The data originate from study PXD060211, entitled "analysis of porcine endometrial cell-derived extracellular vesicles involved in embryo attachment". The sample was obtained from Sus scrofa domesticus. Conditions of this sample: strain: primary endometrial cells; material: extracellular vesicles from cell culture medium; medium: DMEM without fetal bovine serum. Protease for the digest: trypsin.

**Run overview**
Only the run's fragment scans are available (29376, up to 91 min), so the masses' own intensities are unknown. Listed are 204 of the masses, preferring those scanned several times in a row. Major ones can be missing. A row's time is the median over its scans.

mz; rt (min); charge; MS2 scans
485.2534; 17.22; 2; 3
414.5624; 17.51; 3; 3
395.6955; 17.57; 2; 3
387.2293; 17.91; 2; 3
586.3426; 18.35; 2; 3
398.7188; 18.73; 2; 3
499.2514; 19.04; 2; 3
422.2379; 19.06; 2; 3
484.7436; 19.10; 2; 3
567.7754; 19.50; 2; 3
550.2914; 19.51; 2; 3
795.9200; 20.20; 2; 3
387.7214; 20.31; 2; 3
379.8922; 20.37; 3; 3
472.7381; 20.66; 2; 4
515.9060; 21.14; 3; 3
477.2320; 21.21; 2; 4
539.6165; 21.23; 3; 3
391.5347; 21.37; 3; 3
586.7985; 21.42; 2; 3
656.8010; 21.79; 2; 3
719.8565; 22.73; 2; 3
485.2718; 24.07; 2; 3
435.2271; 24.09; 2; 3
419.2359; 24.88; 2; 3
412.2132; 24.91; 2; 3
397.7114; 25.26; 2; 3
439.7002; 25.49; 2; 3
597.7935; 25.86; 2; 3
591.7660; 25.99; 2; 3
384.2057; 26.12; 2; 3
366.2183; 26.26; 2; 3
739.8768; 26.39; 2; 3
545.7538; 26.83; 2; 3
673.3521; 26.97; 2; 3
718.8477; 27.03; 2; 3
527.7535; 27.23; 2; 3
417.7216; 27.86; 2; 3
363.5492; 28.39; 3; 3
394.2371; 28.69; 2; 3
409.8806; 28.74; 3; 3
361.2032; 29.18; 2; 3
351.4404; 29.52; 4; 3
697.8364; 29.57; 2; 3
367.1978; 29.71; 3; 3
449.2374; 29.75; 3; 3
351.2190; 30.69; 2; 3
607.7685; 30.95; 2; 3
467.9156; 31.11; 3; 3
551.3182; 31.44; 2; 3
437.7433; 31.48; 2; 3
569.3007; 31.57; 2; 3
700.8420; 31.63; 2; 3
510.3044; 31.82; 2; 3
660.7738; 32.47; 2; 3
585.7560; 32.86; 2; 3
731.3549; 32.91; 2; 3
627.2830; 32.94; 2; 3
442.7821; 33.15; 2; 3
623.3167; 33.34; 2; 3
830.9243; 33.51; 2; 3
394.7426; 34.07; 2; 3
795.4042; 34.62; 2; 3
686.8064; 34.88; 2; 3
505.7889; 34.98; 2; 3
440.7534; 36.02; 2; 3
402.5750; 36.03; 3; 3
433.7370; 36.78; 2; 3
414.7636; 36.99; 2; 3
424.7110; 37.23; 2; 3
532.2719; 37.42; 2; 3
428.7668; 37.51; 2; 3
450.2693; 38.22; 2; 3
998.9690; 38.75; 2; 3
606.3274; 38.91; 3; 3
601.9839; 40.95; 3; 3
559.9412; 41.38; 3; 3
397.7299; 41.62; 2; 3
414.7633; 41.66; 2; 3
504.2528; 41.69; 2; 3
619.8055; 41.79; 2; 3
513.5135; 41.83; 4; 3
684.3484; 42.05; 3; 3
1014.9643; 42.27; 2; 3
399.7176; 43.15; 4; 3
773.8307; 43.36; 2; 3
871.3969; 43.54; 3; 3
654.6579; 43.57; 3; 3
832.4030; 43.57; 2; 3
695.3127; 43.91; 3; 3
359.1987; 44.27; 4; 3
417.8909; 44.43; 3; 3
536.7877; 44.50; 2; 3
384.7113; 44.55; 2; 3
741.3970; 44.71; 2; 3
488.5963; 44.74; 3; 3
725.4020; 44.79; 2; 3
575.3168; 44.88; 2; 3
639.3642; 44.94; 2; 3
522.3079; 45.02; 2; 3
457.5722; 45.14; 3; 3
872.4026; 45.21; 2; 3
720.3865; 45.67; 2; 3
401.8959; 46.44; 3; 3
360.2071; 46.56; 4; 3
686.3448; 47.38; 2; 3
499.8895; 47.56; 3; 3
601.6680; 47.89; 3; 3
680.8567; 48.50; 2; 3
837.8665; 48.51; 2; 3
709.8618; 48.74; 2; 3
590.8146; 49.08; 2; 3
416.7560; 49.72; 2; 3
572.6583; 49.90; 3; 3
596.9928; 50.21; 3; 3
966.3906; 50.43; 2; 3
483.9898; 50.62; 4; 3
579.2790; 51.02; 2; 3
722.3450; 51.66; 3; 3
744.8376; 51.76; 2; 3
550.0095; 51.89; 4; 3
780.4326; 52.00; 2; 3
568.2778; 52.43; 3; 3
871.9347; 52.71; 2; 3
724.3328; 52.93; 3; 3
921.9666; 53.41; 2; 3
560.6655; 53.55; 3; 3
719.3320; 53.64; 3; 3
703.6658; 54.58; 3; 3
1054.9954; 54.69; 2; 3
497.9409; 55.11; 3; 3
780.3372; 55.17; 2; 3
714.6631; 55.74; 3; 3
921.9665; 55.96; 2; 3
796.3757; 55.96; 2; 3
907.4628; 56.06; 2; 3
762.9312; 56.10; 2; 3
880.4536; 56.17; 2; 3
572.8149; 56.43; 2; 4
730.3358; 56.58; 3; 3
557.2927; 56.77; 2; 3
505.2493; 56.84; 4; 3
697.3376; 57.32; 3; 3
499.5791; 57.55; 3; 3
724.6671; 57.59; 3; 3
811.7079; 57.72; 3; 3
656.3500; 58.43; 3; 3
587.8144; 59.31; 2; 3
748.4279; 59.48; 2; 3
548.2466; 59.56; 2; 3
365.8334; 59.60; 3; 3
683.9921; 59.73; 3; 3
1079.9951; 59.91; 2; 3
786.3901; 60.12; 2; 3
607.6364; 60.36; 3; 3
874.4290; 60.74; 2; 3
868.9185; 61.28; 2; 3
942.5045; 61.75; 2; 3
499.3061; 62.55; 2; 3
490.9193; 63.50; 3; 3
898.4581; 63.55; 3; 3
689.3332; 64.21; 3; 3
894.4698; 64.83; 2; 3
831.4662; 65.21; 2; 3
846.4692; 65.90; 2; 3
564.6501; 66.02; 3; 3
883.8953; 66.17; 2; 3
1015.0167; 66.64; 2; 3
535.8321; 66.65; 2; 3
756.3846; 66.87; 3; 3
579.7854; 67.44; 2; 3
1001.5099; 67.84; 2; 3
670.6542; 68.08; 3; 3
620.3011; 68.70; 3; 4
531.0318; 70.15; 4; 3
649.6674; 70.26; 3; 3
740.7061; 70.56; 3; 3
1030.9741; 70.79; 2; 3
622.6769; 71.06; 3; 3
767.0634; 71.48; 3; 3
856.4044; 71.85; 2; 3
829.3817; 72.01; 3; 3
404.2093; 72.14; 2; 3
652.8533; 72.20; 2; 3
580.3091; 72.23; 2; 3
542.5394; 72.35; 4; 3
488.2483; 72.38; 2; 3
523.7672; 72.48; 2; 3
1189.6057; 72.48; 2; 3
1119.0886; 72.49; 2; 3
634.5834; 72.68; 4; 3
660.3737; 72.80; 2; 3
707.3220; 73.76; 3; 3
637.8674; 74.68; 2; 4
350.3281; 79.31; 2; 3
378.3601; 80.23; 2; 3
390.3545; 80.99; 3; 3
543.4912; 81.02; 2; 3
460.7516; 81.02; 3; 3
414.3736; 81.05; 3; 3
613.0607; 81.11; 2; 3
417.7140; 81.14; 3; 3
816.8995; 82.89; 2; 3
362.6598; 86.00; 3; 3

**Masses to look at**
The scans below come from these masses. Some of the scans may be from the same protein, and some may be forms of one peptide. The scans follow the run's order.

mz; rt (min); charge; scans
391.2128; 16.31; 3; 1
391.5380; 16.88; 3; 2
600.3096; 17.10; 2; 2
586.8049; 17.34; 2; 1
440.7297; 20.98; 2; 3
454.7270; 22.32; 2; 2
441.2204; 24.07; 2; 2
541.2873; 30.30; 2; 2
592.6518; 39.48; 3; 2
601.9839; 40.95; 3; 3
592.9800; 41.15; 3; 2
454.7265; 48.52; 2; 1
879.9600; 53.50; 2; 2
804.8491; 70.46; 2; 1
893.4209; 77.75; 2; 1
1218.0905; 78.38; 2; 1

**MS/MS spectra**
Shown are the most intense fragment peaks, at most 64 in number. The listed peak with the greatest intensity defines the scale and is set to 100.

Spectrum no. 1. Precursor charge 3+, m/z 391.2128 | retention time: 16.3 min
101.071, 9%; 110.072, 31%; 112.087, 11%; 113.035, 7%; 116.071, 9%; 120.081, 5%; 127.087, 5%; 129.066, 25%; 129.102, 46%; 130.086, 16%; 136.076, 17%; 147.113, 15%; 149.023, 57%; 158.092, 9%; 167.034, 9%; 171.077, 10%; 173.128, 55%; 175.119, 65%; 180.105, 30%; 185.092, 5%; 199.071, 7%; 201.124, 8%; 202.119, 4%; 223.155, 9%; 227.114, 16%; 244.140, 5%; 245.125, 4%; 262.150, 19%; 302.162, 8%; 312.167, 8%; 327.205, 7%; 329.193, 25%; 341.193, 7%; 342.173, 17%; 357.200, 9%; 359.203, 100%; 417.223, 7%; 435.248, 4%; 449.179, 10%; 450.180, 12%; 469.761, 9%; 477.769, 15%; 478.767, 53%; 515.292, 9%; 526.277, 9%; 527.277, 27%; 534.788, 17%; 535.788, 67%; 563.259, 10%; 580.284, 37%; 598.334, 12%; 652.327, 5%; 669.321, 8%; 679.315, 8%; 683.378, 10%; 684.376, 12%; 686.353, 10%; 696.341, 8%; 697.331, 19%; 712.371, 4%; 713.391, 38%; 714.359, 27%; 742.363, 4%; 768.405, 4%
Ions assigned:
- y3, 359.203
- y10(2+), 535.788
- y1, 175.119
- y9(2+), 478.767
- y7, 713.391
- y3(2+), 180.105
- y10-NH3(2+), 527.277
- b7-NH3, 697.331
- y2, 262.150
- y3-NH3, 342.173
- y6-H2O, 598.334
- imm. R-NH3, 112.087
- y9-H2O(2+), 469.761
- y5, 515.292
- y1-NH3, 158.092
- y7(2+), 357.200
- b7-H2O, 696.341
- y3-H2O, 341.193
- b2-NH3, 199.071
- y2-H2O, 244.140
- int(PS), 185.092
- y2-NH3, 245.125
- y8(2+), 435.248
Interpretation: TNSRPTGVPSR (confidence 99%)
From: Ig-like domain-containing protein (A0A8D0YX64)

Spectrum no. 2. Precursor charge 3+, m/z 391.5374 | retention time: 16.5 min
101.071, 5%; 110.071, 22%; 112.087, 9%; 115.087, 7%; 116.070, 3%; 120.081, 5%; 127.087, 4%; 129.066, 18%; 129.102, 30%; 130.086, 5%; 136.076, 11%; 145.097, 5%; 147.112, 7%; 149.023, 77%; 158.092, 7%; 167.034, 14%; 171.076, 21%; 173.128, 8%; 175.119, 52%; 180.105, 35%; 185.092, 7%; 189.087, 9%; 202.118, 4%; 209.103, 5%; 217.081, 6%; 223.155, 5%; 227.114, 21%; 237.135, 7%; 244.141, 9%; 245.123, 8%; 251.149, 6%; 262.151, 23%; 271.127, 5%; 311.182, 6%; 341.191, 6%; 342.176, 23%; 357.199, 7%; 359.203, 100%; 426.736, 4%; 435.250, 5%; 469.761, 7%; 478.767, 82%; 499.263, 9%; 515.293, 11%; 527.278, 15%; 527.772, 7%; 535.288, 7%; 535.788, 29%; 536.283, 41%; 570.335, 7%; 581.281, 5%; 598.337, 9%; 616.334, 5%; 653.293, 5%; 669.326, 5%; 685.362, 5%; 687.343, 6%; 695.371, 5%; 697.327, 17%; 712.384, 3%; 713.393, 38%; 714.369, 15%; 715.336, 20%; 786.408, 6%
Relative to scan 1, the neutral mass is about 0.97 Da heavier. The peaks in common include that scan's y2, y3, y3(2+), y5, y7, y7(2+), y8(2+) and y9(2+). Shifted by that mass, divided by the ion's charge: that scan's y10(2+) to 536.283.
Ions assigned:
- y3, 359.203
- y9(2+), 478.767
- y1, 175.119
- y10(2+), 536.283
- y7, 713.393
- y3(2+), 180.105
- y3-NH3, 342.176
- y2, 262.151
- b7, 715.336
- b7-H2O, 697.327
- y10-H2O(2+), 527.278
- y5, 515.293
- imm. R-NH3, 112.087
- a2, 189.087
- y2-H2O, 244.141
- y2-NH3, 245.123
- y9-H2O(2+), 469.761
- y1-NH3, 158.092
- int(PS), 185.092
- y7(2+), 357.199
- y10-NH3(2+), 527.772
- y3-H2O, 341.191
- b2, 217.081
- a7, 687.343
- y8(2+), 435.250
- y6, 616.334
- y8-NH3(2+), 426.736
Interpretation: TN[+0.9840]SRPTGVPSR (confidence 98%)
From: Ig-like domain-containing protein (A0A8D0YX64)

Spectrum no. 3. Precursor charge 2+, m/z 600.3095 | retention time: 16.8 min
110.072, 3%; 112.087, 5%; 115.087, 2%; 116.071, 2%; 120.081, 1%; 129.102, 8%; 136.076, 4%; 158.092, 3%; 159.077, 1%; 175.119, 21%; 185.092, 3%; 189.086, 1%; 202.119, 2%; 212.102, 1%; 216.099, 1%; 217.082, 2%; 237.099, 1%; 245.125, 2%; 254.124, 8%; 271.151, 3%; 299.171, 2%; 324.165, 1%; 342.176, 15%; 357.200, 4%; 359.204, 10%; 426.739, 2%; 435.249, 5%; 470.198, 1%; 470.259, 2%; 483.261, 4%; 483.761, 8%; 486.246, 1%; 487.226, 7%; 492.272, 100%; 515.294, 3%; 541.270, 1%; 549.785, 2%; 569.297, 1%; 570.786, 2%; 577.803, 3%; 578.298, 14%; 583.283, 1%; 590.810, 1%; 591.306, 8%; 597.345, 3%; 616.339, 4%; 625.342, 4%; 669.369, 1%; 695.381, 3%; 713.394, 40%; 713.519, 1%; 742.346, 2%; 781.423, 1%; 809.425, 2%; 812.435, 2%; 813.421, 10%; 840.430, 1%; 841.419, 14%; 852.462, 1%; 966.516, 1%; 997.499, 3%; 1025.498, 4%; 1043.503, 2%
Relative to scan 1, this peptide measures about 27.99 Da heavier. The peaks in common include scan 1's y1, y3, y5, y7, y7(2+) and y8(2+). Moved by the same mass, divided by the ion's charge: that scan's y10(2+) to 549.785.
Ions assigned:
- y7, 713.394
- y1, 175.119
- y3-NH3, 342.176
- b8, 841.419
- a8, 813.421
- y3, 359.204
- parent-H2O(2+), 591.306
- y9-H2O(2+), 483.761
- b4, 487.226
- imm. R-NH3, 112.087
- y8(2+), 435.249
- b10, 1025.498
- y6, 616.339
- y7(2+), 357.200
- int(PS), 185.092
- a10, 997.499
- y5, 515.294
- y7-H2O, 695.381
- y1-NH3, 158.092
- y8-NH3(2+), 426.739
- y10(2+), 549.785
- y2-NH3, 245.125
- b7, 742.346
- y9-H2O, 966.516
- b4-NH3, 470.198
- b2, 216.099
- y10-NH3(2+), 541.270
- y8-NH3, 852.462
- int(TG), 159.077
Interpretation: TNS[+27.9949]RPTGVPSR (confidence 75%); or [+27.9949]-TNSRPTGVPSR (confidence 15%)
From: Ig-like domain-containing protein (A0A8D0YX64)

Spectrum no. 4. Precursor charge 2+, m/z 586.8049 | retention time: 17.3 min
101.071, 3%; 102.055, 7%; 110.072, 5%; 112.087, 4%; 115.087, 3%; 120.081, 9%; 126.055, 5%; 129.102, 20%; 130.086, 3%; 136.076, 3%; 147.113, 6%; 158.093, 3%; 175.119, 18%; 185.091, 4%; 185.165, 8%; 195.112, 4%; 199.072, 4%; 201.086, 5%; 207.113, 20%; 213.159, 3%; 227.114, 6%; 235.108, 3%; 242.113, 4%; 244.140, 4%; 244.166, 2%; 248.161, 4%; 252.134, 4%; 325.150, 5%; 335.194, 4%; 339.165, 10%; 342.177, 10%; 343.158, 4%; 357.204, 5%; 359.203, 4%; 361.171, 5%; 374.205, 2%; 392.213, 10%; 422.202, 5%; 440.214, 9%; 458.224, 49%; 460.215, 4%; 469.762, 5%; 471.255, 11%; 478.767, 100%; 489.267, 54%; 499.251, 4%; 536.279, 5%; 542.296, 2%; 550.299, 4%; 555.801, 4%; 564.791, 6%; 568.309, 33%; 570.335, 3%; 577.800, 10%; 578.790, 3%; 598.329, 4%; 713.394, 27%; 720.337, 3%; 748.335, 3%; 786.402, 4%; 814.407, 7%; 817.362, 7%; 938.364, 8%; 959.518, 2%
The same neutral mass as scan 2, at another charge. Recurring here: that scan's y1, y3, y7, y7(2+), y9(2+) and y10(2+).
Ions assigned:
- y9(2+), 478.767
- y7, 713.394
- y1, 175.119
- y3-NH3, 342.177
- parent-H2O(2+), 577.800
- b8, 814.407
- y7(2+), 357.204
- y10(2+), 536.279
- y9-H2O(2+), 469.762
- b4, 460.215
- y3, 359.203
- y6-H2O, 598.329
- b2-H2O, 199.072
- y2-H2O, 244.140
- imm. R-NH3, 112.087
- y1-NH3, 158.093
Interpretation: TN[+0.9840]SRPTGVPSR (confidence 99%)
From: Ig-like domain-containing protein (A0A8D0YX64)

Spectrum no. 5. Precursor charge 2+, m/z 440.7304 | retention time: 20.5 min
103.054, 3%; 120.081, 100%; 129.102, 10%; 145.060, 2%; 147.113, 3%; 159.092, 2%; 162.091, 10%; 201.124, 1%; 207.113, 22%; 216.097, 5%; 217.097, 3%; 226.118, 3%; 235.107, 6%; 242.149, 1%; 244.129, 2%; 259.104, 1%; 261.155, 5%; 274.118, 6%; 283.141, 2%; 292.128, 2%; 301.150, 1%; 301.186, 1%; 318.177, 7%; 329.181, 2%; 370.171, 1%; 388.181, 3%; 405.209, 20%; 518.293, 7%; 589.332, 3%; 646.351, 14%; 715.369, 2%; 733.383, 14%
Ions assigned:
- imm. F, 120.081
- a2, 207.113
- y4, 405.209
- y7, 646.351
- y8, 733.383
- y1-H2O, 129.102
- y5, 518.293
- y3, 318.177
- b2, 235.107
- b3-H2O, 274.118
- y2, 261.155
- int(SGA), 216.097
- b2-H2O, 217.097
- y6, 589.332
- y1, 147.113
- y4-NH3, 388.181
- int(SG), 145.060
- b3, 292.128
- y2-NH3, 244.129
- int(SGAI), 329.181
- y8-H2O, 715.369
- int(GAI), 242.149
- int(SGN), 259.104
- int(IS), 201.124
- y3-NH3, 301.150
Interpretation: FSGAISGNK (confidence 99%)
From: Ig-like domain-containing protein (A0A8D0YX64)

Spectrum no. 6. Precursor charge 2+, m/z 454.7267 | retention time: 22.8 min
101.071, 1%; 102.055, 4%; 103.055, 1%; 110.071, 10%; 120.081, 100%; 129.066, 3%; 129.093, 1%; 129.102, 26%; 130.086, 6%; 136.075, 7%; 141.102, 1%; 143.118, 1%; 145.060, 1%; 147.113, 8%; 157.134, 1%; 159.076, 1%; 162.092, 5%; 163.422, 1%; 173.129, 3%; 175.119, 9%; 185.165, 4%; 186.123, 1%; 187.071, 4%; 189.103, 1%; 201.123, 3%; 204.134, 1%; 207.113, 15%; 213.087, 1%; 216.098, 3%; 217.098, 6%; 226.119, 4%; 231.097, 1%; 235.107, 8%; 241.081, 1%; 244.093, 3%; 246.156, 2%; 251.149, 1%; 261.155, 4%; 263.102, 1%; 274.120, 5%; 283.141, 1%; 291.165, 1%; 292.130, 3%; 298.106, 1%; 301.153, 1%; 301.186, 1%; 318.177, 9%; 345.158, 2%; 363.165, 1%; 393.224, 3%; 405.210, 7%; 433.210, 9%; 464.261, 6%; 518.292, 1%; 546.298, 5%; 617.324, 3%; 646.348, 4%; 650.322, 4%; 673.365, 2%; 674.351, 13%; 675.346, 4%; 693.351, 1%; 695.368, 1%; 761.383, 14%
Compared with scan 5, this peptide measures about 27.99 Da heavier. Recurring here: scan 5's b2, b3, y1, y2 and y3. Shifted by that mass: that scan's y4 to 433.210, y5 to 546.298, y6 to 617.324, y7 to 674.351, y8 to 761.383.
Ions assigned:
- imm. F, 120.081
- y1-H2O, 129.102
- a2, 207.113
- y8, 761.383
- y7, 674.351
- y3, 318.177
- y4, 433.210
- y1, 147.113
- b2, 235.107
- b2-H2O, 217.098
- y1-NH3, 130.086
- y5, 546.298
- b3-H2O, 274.120
- y2, 261.155
- b3, 292.130
- y6, 617.324
- int(SGA), 216.098
- int(GA), 129.066
- b4-H2O, 345.158
- int(SG), 145.060
- int(GA-CO), 101.071
- b4, 363.165
- y3-NH3, 301.153
Interpretation: FSGAIS[+27.9949]GNK (confidence 85%)
From: Ig-like domain-containing protein (A0A8D0YX64)

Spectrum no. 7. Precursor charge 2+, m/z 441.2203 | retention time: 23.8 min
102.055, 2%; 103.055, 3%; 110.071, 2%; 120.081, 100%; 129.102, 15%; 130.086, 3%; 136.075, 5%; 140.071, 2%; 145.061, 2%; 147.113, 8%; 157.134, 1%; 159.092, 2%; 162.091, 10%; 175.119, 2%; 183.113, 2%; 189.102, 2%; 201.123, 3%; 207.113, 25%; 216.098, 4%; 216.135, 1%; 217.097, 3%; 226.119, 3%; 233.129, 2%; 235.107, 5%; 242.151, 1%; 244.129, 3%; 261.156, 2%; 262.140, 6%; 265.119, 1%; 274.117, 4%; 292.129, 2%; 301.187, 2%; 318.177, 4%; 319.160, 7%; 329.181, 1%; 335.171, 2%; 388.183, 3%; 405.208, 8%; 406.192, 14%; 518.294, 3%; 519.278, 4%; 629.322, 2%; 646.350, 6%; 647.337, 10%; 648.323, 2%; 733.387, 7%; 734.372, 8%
Compared with scan 5, the neutral mass is about 0.98 Da heavier. Shared peaks include scan 5's b2, b3 and y1. Shifted by that mass: that scan's y2 to 262.140, y3 to 319.160, y4 to 406.192, y5 to 519.278, y7 to 647.337.
Ions assigned:
- imm. F, 120.081
- a2, 207.113
- y1-H2O, 129.102
- y4, 406.192
- y7, 647.337
- y1, 147.113
- y8, 734.372
- y3, 319.160
- y2, 262.140
- b2, 235.107
- int(SGA), 216.098
- y5, 519.278
- b3-H2O, 274.117
- y1-NH3, 130.086
- int(IS), 201.123
- b2-H2O, 217.097
- y2-H2O, 244.129
- y4-H2O, 388.183
- int(SG), 145.061
- int(IS-H2O), 183.113
- b3, 292.129
- y7-H2O, 629.322
- int(SGAI), 329.181
- int(GAI), 242.151
Interpretation: FSGAISGN[+0.9840]K (confidence 95%)
From: Ig-like domain-containing protein (A0A8D0YX64)

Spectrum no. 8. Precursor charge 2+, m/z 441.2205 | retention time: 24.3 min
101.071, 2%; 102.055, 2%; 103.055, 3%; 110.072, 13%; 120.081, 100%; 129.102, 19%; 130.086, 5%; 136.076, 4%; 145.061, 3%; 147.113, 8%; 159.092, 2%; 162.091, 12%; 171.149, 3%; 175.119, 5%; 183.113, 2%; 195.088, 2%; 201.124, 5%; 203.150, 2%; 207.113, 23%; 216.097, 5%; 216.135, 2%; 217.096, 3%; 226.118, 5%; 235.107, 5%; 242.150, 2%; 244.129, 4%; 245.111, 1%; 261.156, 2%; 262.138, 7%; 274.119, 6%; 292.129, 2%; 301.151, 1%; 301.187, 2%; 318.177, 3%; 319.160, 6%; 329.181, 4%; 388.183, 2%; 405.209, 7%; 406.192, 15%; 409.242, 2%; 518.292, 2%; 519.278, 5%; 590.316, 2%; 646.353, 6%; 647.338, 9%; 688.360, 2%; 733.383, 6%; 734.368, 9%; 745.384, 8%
The same precursor as scan 7. Recurring here: scan 7's b3, y1, y2, y3, y4, y5, y7 and y8.
Ions assigned:
- imm. F, 120.081
- a2, 207.113
- y1-H2O, 129.102
- y4, 406.192
- y7, 647.338
- y8, 734.368
- y1, 147.113
- y2, 262.138
- y3, 319.160
- b3-H2O, 274.119
- int(IS), 201.124
- int(SGA), 216.097
- y5, 519.278
- b2, 235.107
- y1-NH3, 130.086
- y2-H2O, 244.129
- int(SGAI), 329.181
- b2-H2O, 217.096
- int(SG), 145.061
- b3, 292.129
- y4-H2O, 388.183
- int(IS-H2O), 183.113
- int(GAI), 242.150
- y6, 590.316
- y4-NH3(2+), 195.088
- y3-H2O, 301.151
- y2-NH3, 245.111
Interpretation: FSGAISGN[+0.9840]K (confidence 95%)
From: Ig-like domain-containing protein (A0A8D0YX64)

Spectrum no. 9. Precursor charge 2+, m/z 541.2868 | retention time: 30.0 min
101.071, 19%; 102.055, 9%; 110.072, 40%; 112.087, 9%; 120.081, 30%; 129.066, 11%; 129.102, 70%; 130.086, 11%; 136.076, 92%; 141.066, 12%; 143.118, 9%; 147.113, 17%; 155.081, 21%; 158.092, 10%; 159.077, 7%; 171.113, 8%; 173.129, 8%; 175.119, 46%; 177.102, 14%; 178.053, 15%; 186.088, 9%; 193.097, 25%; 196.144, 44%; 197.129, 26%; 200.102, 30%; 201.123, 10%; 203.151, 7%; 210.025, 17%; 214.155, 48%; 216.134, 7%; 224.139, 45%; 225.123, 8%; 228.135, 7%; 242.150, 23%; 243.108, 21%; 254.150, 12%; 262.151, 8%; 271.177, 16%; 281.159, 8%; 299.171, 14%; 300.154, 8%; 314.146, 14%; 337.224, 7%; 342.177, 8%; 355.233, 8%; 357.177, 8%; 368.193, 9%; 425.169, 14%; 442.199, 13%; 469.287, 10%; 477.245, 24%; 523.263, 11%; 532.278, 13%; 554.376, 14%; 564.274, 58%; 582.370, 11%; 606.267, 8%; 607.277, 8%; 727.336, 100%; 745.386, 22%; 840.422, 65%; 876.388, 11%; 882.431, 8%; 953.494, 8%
Ions assigned:
- y6, 727.336
- imm. Y, 136.076
- y7, 840.422
- y5, 564.274
- a2, 214.155
- y1, 175.119
- b2-H2O, 224.139
- y4, 477.245
- b2, 242.150
- a1, 101.071
- parent-H2O(2+), 532.278
- y1-NH3, 158.092
- imm. R-NH3, 112.087
- b2-NH3, 225.123
- y2, 262.151
- b3, 355.233
- b3-H2O, 337.224
Interpretation: QLIYSTNSR (confidence 99%)
From: Ig-like domain-containing protein (A0A8D0YX64)

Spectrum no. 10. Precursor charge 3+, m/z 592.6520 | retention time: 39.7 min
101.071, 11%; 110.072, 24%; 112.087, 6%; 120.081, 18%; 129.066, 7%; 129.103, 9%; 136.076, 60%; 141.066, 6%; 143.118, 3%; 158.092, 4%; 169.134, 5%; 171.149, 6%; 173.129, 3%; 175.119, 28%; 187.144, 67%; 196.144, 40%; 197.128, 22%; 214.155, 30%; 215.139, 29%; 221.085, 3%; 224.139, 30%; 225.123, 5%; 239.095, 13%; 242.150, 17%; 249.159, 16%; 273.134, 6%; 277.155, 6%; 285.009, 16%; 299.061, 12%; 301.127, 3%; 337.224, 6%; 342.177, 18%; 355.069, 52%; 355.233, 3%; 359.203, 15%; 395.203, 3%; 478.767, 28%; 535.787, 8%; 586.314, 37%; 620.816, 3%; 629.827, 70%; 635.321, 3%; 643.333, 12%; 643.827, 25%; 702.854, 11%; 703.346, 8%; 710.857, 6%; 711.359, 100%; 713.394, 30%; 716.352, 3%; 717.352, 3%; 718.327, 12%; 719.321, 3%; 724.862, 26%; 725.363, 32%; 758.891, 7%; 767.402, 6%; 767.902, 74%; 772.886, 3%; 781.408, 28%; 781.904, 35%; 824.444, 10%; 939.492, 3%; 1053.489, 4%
Compared with scan 1, the neutral mass is about 604.32 Da heavier. Recurring here: scan 1's y1, y3, y7, y9(2+) and y10(2+).
Ions assigned:
- y13(2+), 711.359
- y14(2+), 767.902
- y12(2+), 629.827
- imm. Y, 136.076
- y11(2+), 586.314
- a2, 214.155
- b2-H2O, 224.139
- y7, 713.394
- y9(2+), 478.767
- y1, 175.119
- int(VP), 197.128
- y3-NH3, 342.177
- b2, 242.150
- int(IY-CO), 249.159
- y3, 359.203
- a1, 101.071
- y15(2+), 824.444
- y10(2+), 535.787
- y14-H2O(2+), 758.891
- b3-H2O, 337.224
- int(IY), 277.155
- imm. R-NH3, 112.087
- int(VP-CO), 169.134
- b2-NH3, 225.123
- y1-NH3, 158.092
- y9-NH3, 939.492
- b3, 355.233
Interpretation: QLIYSTNSRPTGVPSR (confidence 99%)
From: Ig-like domain-containing protein (A0A8D0YX64)

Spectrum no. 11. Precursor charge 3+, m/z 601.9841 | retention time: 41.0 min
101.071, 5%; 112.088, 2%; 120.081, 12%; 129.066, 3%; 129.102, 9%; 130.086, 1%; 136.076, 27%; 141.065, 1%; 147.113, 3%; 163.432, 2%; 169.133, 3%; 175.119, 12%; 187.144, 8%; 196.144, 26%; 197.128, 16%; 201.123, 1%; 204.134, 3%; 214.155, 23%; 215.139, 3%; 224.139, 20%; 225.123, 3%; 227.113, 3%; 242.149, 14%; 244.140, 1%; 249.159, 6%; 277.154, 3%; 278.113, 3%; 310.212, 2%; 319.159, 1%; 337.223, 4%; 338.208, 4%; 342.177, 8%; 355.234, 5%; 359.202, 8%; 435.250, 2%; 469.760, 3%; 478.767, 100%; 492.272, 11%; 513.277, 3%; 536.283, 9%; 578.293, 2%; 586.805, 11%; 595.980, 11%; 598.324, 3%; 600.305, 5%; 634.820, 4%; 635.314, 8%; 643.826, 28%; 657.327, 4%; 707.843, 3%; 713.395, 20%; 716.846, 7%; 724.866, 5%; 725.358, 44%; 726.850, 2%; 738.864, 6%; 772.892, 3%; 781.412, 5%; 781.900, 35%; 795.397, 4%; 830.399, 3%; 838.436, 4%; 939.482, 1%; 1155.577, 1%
Compared with scan 10, this peptide measures about 28.00 Da heavier. Shared peaks include scan 10's b2, b3, y1, y3, y7 and y9(2+). Shifted by that mass, divided by the ion's charge: scan 10's y11(2+) to 600.305, y12(2+) to 643.826, y13(2+) to 725.358, y14(2+) to 781.900, y15(2+) to 838.436.
Ions assigned:
- y9(2+), 478.767
- y13(2+), 725.358
- y14(2+), 781.900
- y12(2+), 643.826
- imm. Y, 136.076
- a2, 214.155
- b2-H2O, 224.139
- y7, 713.395
- int(VP), 197.128
- b2, 242.149
- y1, 175.119
- parent-H2O(3+), 595.980
- y3-NH3, 342.177
- y3, 359.202
- y12-NH3(2+), 635.314
- y13-NH3(2+), 716.846
- int(IY-CO), 249.159
- b3, 355.234
- a1, 101.071
- y11(2+), 600.305
- y12-H2O(2+), 634.820
- b3-H2O, 337.223
- y15(2+), 838.436
- b3-NH3, 338.208
- b7-H2O, 830.399
- y6-H2O, 598.324
- y9-H2O(2+), 469.760
- y14-H2O(2+), 772.892
- int(VP-CO), 169.133
- b2-NH3, 225.123
- int(IY), 277.154
- imm. R-NH3, 112.088
- y8(2+), 435.250
- y2-H2O, 244.140
Interpretation: QLIYST[+27.9949]NSRPTGVPSR (confidence 65%); or QLIYSTNS[+27.9949]RPTGVPSR (confidence 15%); or QLIYS[+27.9949]TNSRPTGVPSR (confidence 10%)
From: Ig-like domain-containing protein (A0A8D0YX64)

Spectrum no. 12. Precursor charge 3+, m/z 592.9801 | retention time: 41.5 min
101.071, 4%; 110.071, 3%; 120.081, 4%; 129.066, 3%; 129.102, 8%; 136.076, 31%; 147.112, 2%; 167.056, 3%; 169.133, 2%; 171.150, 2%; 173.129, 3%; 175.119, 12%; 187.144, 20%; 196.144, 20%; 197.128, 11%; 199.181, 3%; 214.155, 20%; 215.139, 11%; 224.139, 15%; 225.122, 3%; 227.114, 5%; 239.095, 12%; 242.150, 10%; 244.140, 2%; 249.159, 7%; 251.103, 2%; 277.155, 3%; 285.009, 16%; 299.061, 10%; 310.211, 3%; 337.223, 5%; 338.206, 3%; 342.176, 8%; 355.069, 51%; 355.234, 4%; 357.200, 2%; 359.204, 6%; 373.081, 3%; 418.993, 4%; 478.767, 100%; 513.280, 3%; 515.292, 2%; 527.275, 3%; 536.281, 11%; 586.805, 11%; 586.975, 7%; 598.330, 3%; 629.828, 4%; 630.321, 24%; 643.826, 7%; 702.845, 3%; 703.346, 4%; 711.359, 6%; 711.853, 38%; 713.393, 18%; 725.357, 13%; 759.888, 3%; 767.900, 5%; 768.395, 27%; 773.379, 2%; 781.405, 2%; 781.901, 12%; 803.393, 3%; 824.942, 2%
Against scan 10, the neutral mass is about 0.98 Da heavier. Shared peaks include scan 10's b2, b3, y1, y3, y7 and y9(2+). Shifted by that mass, divided by the ion's charge: scan 10's y10(2+) to 536.281, y11(2+) to 586.805, y12(2+) to 630.321, y13(2+) to 711.853, y14(2+) to 768.395.
Ions assigned:
- y9(2+), 478.767
- y13(2+), 711.853
- imm. Y, 136.076
- y14(2+), 768.395
- y12(2+), 630.321
- a2, 214.155
- y7, 713.393
- b2-H2O, 224.139
- y1, 175.119
- y11(2+), 586.805
- y10(2+), 536.281
- int(VP), 197.128
- b2, 242.150
- y3-NH3, 342.176
- int(IY-CO), 249.159
- parent-H2O(3+), 586.975
- y3, 359.204
- b3-H2O, 337.223
- b3, 355.234
- a1, 101.071
- y13-H2O(2+) M+1, 703.346
- y13-H2O(2+), 702.845
- b3-NH3, 338.206
- int(IY), 277.155
- y10-H2O(2+), 527.275
- y6-H2O, 598.330
- b2-NH3, 225.122
- b7-H2O, 803.393
- y14-NH3(2+), 759.888
- y15(2+), 824.942
- int(YS), 251.103
- y5, 515.292
- y7(2+), 357.200
- int(VP-CO), 169.133
- y2-H2O, 244.140
Interpretation: QLIYSTN[+0.9840]SRPTGVPSR (confidence 99%)
From: Ig-like domain-containing protein (A0A8D0YX64)

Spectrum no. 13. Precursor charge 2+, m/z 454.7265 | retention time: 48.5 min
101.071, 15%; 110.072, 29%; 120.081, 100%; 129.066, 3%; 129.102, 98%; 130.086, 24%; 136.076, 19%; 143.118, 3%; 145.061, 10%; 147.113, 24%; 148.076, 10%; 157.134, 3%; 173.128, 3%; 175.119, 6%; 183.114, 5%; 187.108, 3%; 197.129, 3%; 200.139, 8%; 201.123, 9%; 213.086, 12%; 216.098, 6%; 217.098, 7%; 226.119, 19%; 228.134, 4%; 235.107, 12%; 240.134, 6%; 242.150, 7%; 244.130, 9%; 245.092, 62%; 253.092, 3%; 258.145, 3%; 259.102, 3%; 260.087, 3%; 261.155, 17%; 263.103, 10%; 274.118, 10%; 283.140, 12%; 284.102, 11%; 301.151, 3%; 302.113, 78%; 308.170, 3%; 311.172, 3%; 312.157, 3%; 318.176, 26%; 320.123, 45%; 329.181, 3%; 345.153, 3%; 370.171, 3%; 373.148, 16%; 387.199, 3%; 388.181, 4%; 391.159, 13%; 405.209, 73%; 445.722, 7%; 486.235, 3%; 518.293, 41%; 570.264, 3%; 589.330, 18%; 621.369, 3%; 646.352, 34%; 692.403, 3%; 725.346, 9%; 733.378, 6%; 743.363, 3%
The same precursor as scan 6, but 26 min later. A modification may sit on another residue here, which would move the fragments between the two sites. Shared peaks include scan 6's y1, y2 and y3.
Ions assigned:
- imm. F, 120.081
- y1-H2O, 129.102
- b3-H2O, 302.113
- y4, 405.209
- b2-H2O, 245.092
- b3, 320.123
- y5, 518.293
- y7, 646.352
- y3, 318.176
- y1-NH3, 130.086
- y1, 147.113
- y6, 589.330
- y2, 261.155
- b4-H2O, 373.148
- int(GA-CO), 101.071
- b4, 391.159
- a2, 235.107
- a1, 148.076
- b2, 263.103
- int(SG), 145.061
- y2-NH3, 244.130
- int(IS), 201.123
- parent-H2O(2+), 445.722
- int(GAI), 242.150
- int(SGA), 216.098
- int(ISG-H2O), 240.134
- y8, 733.378
- int(IS-H2O), 183.114
- y4-NH3, 388.181
- y3-NH3, 301.151
- int(IS-CO), 173.128
- b5-H2O, 486.235
- int(GA), 129.066
- int(ISG), 258.145
- y4-H2O, 387.199
- int(SGN), 259.102
- int(SGAI), 329.181
Interpretation: [+27.9949]-FSGAISGNK (confidence 90%)
From: Ig-like domain-containing protein (A0A8D0YX64)

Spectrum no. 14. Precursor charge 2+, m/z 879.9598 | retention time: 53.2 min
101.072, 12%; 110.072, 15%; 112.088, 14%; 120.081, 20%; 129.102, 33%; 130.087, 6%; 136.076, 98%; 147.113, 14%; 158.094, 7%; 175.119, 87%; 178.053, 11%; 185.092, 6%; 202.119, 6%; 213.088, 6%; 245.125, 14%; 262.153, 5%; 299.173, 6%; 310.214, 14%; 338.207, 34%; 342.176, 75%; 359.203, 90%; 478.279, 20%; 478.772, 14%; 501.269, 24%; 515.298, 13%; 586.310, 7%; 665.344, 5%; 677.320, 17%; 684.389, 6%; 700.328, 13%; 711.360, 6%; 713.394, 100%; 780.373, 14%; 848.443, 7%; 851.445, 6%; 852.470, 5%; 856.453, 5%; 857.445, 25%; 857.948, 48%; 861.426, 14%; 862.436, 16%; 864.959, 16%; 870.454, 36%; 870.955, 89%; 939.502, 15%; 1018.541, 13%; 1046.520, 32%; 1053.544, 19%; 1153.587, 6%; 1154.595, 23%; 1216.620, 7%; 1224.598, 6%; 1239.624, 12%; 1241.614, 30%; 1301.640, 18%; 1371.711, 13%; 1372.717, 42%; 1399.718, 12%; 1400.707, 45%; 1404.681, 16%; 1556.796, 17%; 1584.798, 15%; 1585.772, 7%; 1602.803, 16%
Relative to scan 10, the neutral mass is about 17.03 Da lighter. The peaks in common include scan 10's y1, y3, y7, y9(2+), y11(2+) and y13(2+). Shifted by that mass: scan 10's b3 to 338.207.
Ions assigned:
- y7, 713.394
- imm. Y, 136.076
- y3, 359.203
- parent-H2O(2+), 870.955
- y1, 175.119
- y3-NH3, 342.176
- b13, 1400.707
- a13, 1372.717
- b3, 338.207
- b9, 1046.520
- y12-NH3, 1241.614
- b4, 501.269
- y11-NH3, 1154.595
- y10-NH3, 1053.544
- b12, 1301.640
- a15, 1556.796
- y13-NH3, 1404.681
- b15, 1584.798
- y9-NH3, 939.502
- y9(2+), 478.772
- a3, 310.214
- imm. R-NH3, 112.088
- y2-NH3, 245.125
- y5, 515.298
- imm. Q, 101.072
- y11(2+), 586.310
- y1-NH3, 158.094
- int(PS), 185.092
- y13(2+), 711.360
- y2, 262.153
- y8-NH3, 852.470
Interpretation: [-17.0265]-QLIYSTNSRPTGVPSR (confidence 99%)
From: Ig-like domain-containing protein (A0A8D0YX64)

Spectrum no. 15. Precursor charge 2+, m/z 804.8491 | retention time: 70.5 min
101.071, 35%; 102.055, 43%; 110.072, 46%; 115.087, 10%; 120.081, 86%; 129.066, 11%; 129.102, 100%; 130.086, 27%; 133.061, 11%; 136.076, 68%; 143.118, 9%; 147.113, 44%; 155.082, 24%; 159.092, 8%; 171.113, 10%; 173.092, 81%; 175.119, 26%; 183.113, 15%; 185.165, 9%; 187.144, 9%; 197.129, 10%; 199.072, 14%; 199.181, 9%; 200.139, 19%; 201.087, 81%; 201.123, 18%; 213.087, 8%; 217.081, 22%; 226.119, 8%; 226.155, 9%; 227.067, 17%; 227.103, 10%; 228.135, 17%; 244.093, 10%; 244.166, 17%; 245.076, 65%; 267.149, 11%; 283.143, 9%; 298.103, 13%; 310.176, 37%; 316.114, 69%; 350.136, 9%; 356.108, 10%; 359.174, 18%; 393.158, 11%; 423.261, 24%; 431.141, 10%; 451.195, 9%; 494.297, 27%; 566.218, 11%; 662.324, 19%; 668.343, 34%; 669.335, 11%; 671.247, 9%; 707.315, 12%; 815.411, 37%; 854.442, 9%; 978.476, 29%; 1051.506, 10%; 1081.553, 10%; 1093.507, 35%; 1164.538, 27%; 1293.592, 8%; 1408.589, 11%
Ions assigned:
- y1-H2O, 129.102
- imm. F, 120.081
- a2, 173.092
- b2, 201.087
- b3, 316.114
- imm. Y, 136.076
- int(ED), 245.076
- y1, 147.113
- imm. E, 102.055
- y2, 310.176
- y6, 815.411
- y8, 1093.507
- y5, 668.343
- y7, 978.476
- y9, 1164.538
- y4, 494.297
- y1-NH3, 130.086
- y3, 423.261
- int(ED-CO), 217.081
- int(C[+71.0371]AL), 359.174
- int(ED-H2O), 227.067
- b3-H2O, 298.103
- int(FC[+71.0371]A), 393.158
- int(DEAD), 431.141
- int(ADY), 350.136
- y10, 1293.592
Interpretation: AEDEADYFC[+71.0371]ALYK (confidence 90%)
From: Ig-like domain-containing protein (A0A8D0YX64)

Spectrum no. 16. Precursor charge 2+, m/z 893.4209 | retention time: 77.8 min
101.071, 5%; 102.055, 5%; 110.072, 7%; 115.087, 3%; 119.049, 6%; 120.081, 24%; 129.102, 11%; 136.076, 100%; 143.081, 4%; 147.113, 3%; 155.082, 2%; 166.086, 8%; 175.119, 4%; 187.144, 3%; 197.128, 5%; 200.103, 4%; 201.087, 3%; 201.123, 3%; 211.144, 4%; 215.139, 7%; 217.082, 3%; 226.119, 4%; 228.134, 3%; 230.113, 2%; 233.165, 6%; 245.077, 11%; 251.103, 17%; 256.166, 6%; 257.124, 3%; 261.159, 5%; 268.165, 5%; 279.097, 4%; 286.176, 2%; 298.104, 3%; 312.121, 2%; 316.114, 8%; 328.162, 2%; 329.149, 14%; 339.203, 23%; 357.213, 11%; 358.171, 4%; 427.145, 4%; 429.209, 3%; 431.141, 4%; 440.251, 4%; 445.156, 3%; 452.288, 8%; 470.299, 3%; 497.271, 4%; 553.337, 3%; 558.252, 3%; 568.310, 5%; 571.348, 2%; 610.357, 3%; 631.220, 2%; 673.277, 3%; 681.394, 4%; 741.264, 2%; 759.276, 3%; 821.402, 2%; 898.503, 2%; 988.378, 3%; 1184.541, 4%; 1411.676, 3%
Ions assigned:
- imm. Y, 136.076
- imm. F, 120.081
- b4-H2O, 339.203
- int(DY-CO), 251.103
- y2, 329.149
- int(ED), 245.077
- b4, 357.213
- b5-H2O, 452.288
- y1, 166.086
- int(AED), 316.114
- int(LT), 215.139
- b3, 256.166
- int(ALT-H2O), 268.165
- imm. E, 102.055
- imm. Q, 101.071
- int(LT-H2O), 197.128
- int(DEAD), 431.141
- b8-H2O, 681.394
- b2, 143.081
- int(DY), 279.097
- int(AQ), 200.103
- int(TGAQ), 358.171
- b6-H2O, 553.337
- int(AED-H2O), 298.104
- int(LT-CO), 187.144
- int(AE), 201.087
- a2, 115.087
- int(GAQ), 257.124
- int(ED-CO), 217.082
- b5, 470.299
- int(AEDE), 445.156
- b7-H2O, 610.357
- y6, 759.276
- int(ALT), 286.176
- b10, 898.503
- b6, 571.348
- int(GAQA), 328.162
- y6-H2O, 741.264
- int(TGA), 230.113
Interpretation: AALTITGAQAEDEADYF (confidence 90%)
From: Ig-like domain-containing protein (A0A8D0YX64)

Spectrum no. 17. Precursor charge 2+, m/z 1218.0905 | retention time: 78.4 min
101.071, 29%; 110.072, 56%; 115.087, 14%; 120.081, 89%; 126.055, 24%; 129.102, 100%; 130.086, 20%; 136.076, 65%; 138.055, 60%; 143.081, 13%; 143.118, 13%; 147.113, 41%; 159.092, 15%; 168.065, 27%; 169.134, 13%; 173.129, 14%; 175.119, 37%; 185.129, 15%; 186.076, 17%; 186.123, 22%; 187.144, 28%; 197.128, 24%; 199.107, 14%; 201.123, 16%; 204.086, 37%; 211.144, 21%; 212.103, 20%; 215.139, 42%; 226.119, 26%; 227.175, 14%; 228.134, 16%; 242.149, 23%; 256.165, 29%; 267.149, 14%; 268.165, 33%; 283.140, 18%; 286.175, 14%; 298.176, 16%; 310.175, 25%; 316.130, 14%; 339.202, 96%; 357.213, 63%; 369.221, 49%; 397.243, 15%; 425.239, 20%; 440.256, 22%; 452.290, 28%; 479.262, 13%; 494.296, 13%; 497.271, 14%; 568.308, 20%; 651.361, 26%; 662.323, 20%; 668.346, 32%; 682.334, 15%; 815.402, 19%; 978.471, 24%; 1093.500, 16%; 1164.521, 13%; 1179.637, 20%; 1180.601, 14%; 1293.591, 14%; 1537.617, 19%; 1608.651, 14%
Relative to scan 15, this peptide measures about 826.48 Da heavier. Recurring here: scan 15's y1, y2, y4, y5, y6, y7, y8 and y10.
Ions assigned:
- y1-H2O, 129.102
- b4-H2O, 339.202
- imm. F, 120.081
- imm. Y, 136.076
- b4, 357.213
- y1, 147.113
- int(ALT-H2O), 268.165
- y5, 668.346
- b3, 256.165
- imm. Q, 101.071
- b5-H2O, 452.290
- y2, 310.175
- y7, 978.471
- y1-NH3, 130.086
- y6, 815.402
- y8, 1093.500
- a2, 115.087
- int(ALT), 286.175
- y10, 1293.591
- y4, 494.296
- b2, 143.081
Interpretation: AALTITGAQAEDEADYFC[+71.0371]ALYK (confidence 90%)
From: Ig-like domain-containing protein (A0A8D0YX64)

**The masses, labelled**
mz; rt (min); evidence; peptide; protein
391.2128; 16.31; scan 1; TNSRPTGVPSR; Ig-like domain-containing protein (A0A8D0YX64)
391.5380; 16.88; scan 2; TN[+0.9840]SRPTGVPSR; Ig-like domain-containing protein (A0A8D0YX64)
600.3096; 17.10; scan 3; TNS[+27.9949]RPTGVPSR (site uncertain); Ig-like domain-containing protein (A0A8D0YX64)
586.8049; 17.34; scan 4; TN[+0.9840]SRPTGVPSR; Ig-like domain-containing protein (A0A8D0YX64)
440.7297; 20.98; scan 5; FSGAISGNK; Ig-like domain-containing protein (A0A8D0YX64)
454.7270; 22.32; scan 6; FSGAIS[+27.9949]GNK; Ig-like domain-containing protein (A0A8D0YX64)
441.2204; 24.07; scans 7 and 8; FSGAISGN[+0.9840]K; Ig-like domain-containing protein (A0A8D0YX64)
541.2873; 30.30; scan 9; QLIYSTNSR; Ig-like domain-containing protein (A0A8D0YX64)
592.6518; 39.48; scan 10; QLIYSTNSRPTGVPSR; Ig-like domain-containing protein (A0A8D0YX64)
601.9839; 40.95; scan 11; QLIYST[+27.9949]NSRPTGVPSR (site uncertain); Ig-like domain-containing protein (A0A8D0YX64)
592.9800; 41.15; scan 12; QLIYSTN[+0.9840]SRPTGVPSR; Ig-like domain-containing protein (A0A8D0YX64)
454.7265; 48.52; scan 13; [+27.9949]-FSGAISGNK; Ig-like domain-containing protein (A0A8D0YX64)
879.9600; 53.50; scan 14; [-17.0265]-QLIYSTNSRPTGVPSR; Ig-like domain-containing protein (A0A8D0YX64)
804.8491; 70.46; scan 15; AEDEADYFC[+71.0371]ALYK; Ig-like domain-containing protein (A0A8D0YX64)
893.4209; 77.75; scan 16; AALTITGAQAEDEADYF; Ig-like domain-containing protein (A0A8D0YX64)
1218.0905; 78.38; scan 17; AALTITGAQAEDEADYFC[+71.0371]ALYK; Ig-like domain-containing protein (A0A8D0YX64)

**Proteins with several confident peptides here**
- Scans 1, 2, 3, 4, 5, 6, 7, 8, 9, 10, 11, 12, 13, 14, 15, 16 and 17: 7 peptides of Ig-like domain-containing protein (A0A8D0YX64). These scans cover residues 102-148 of its 156 residues.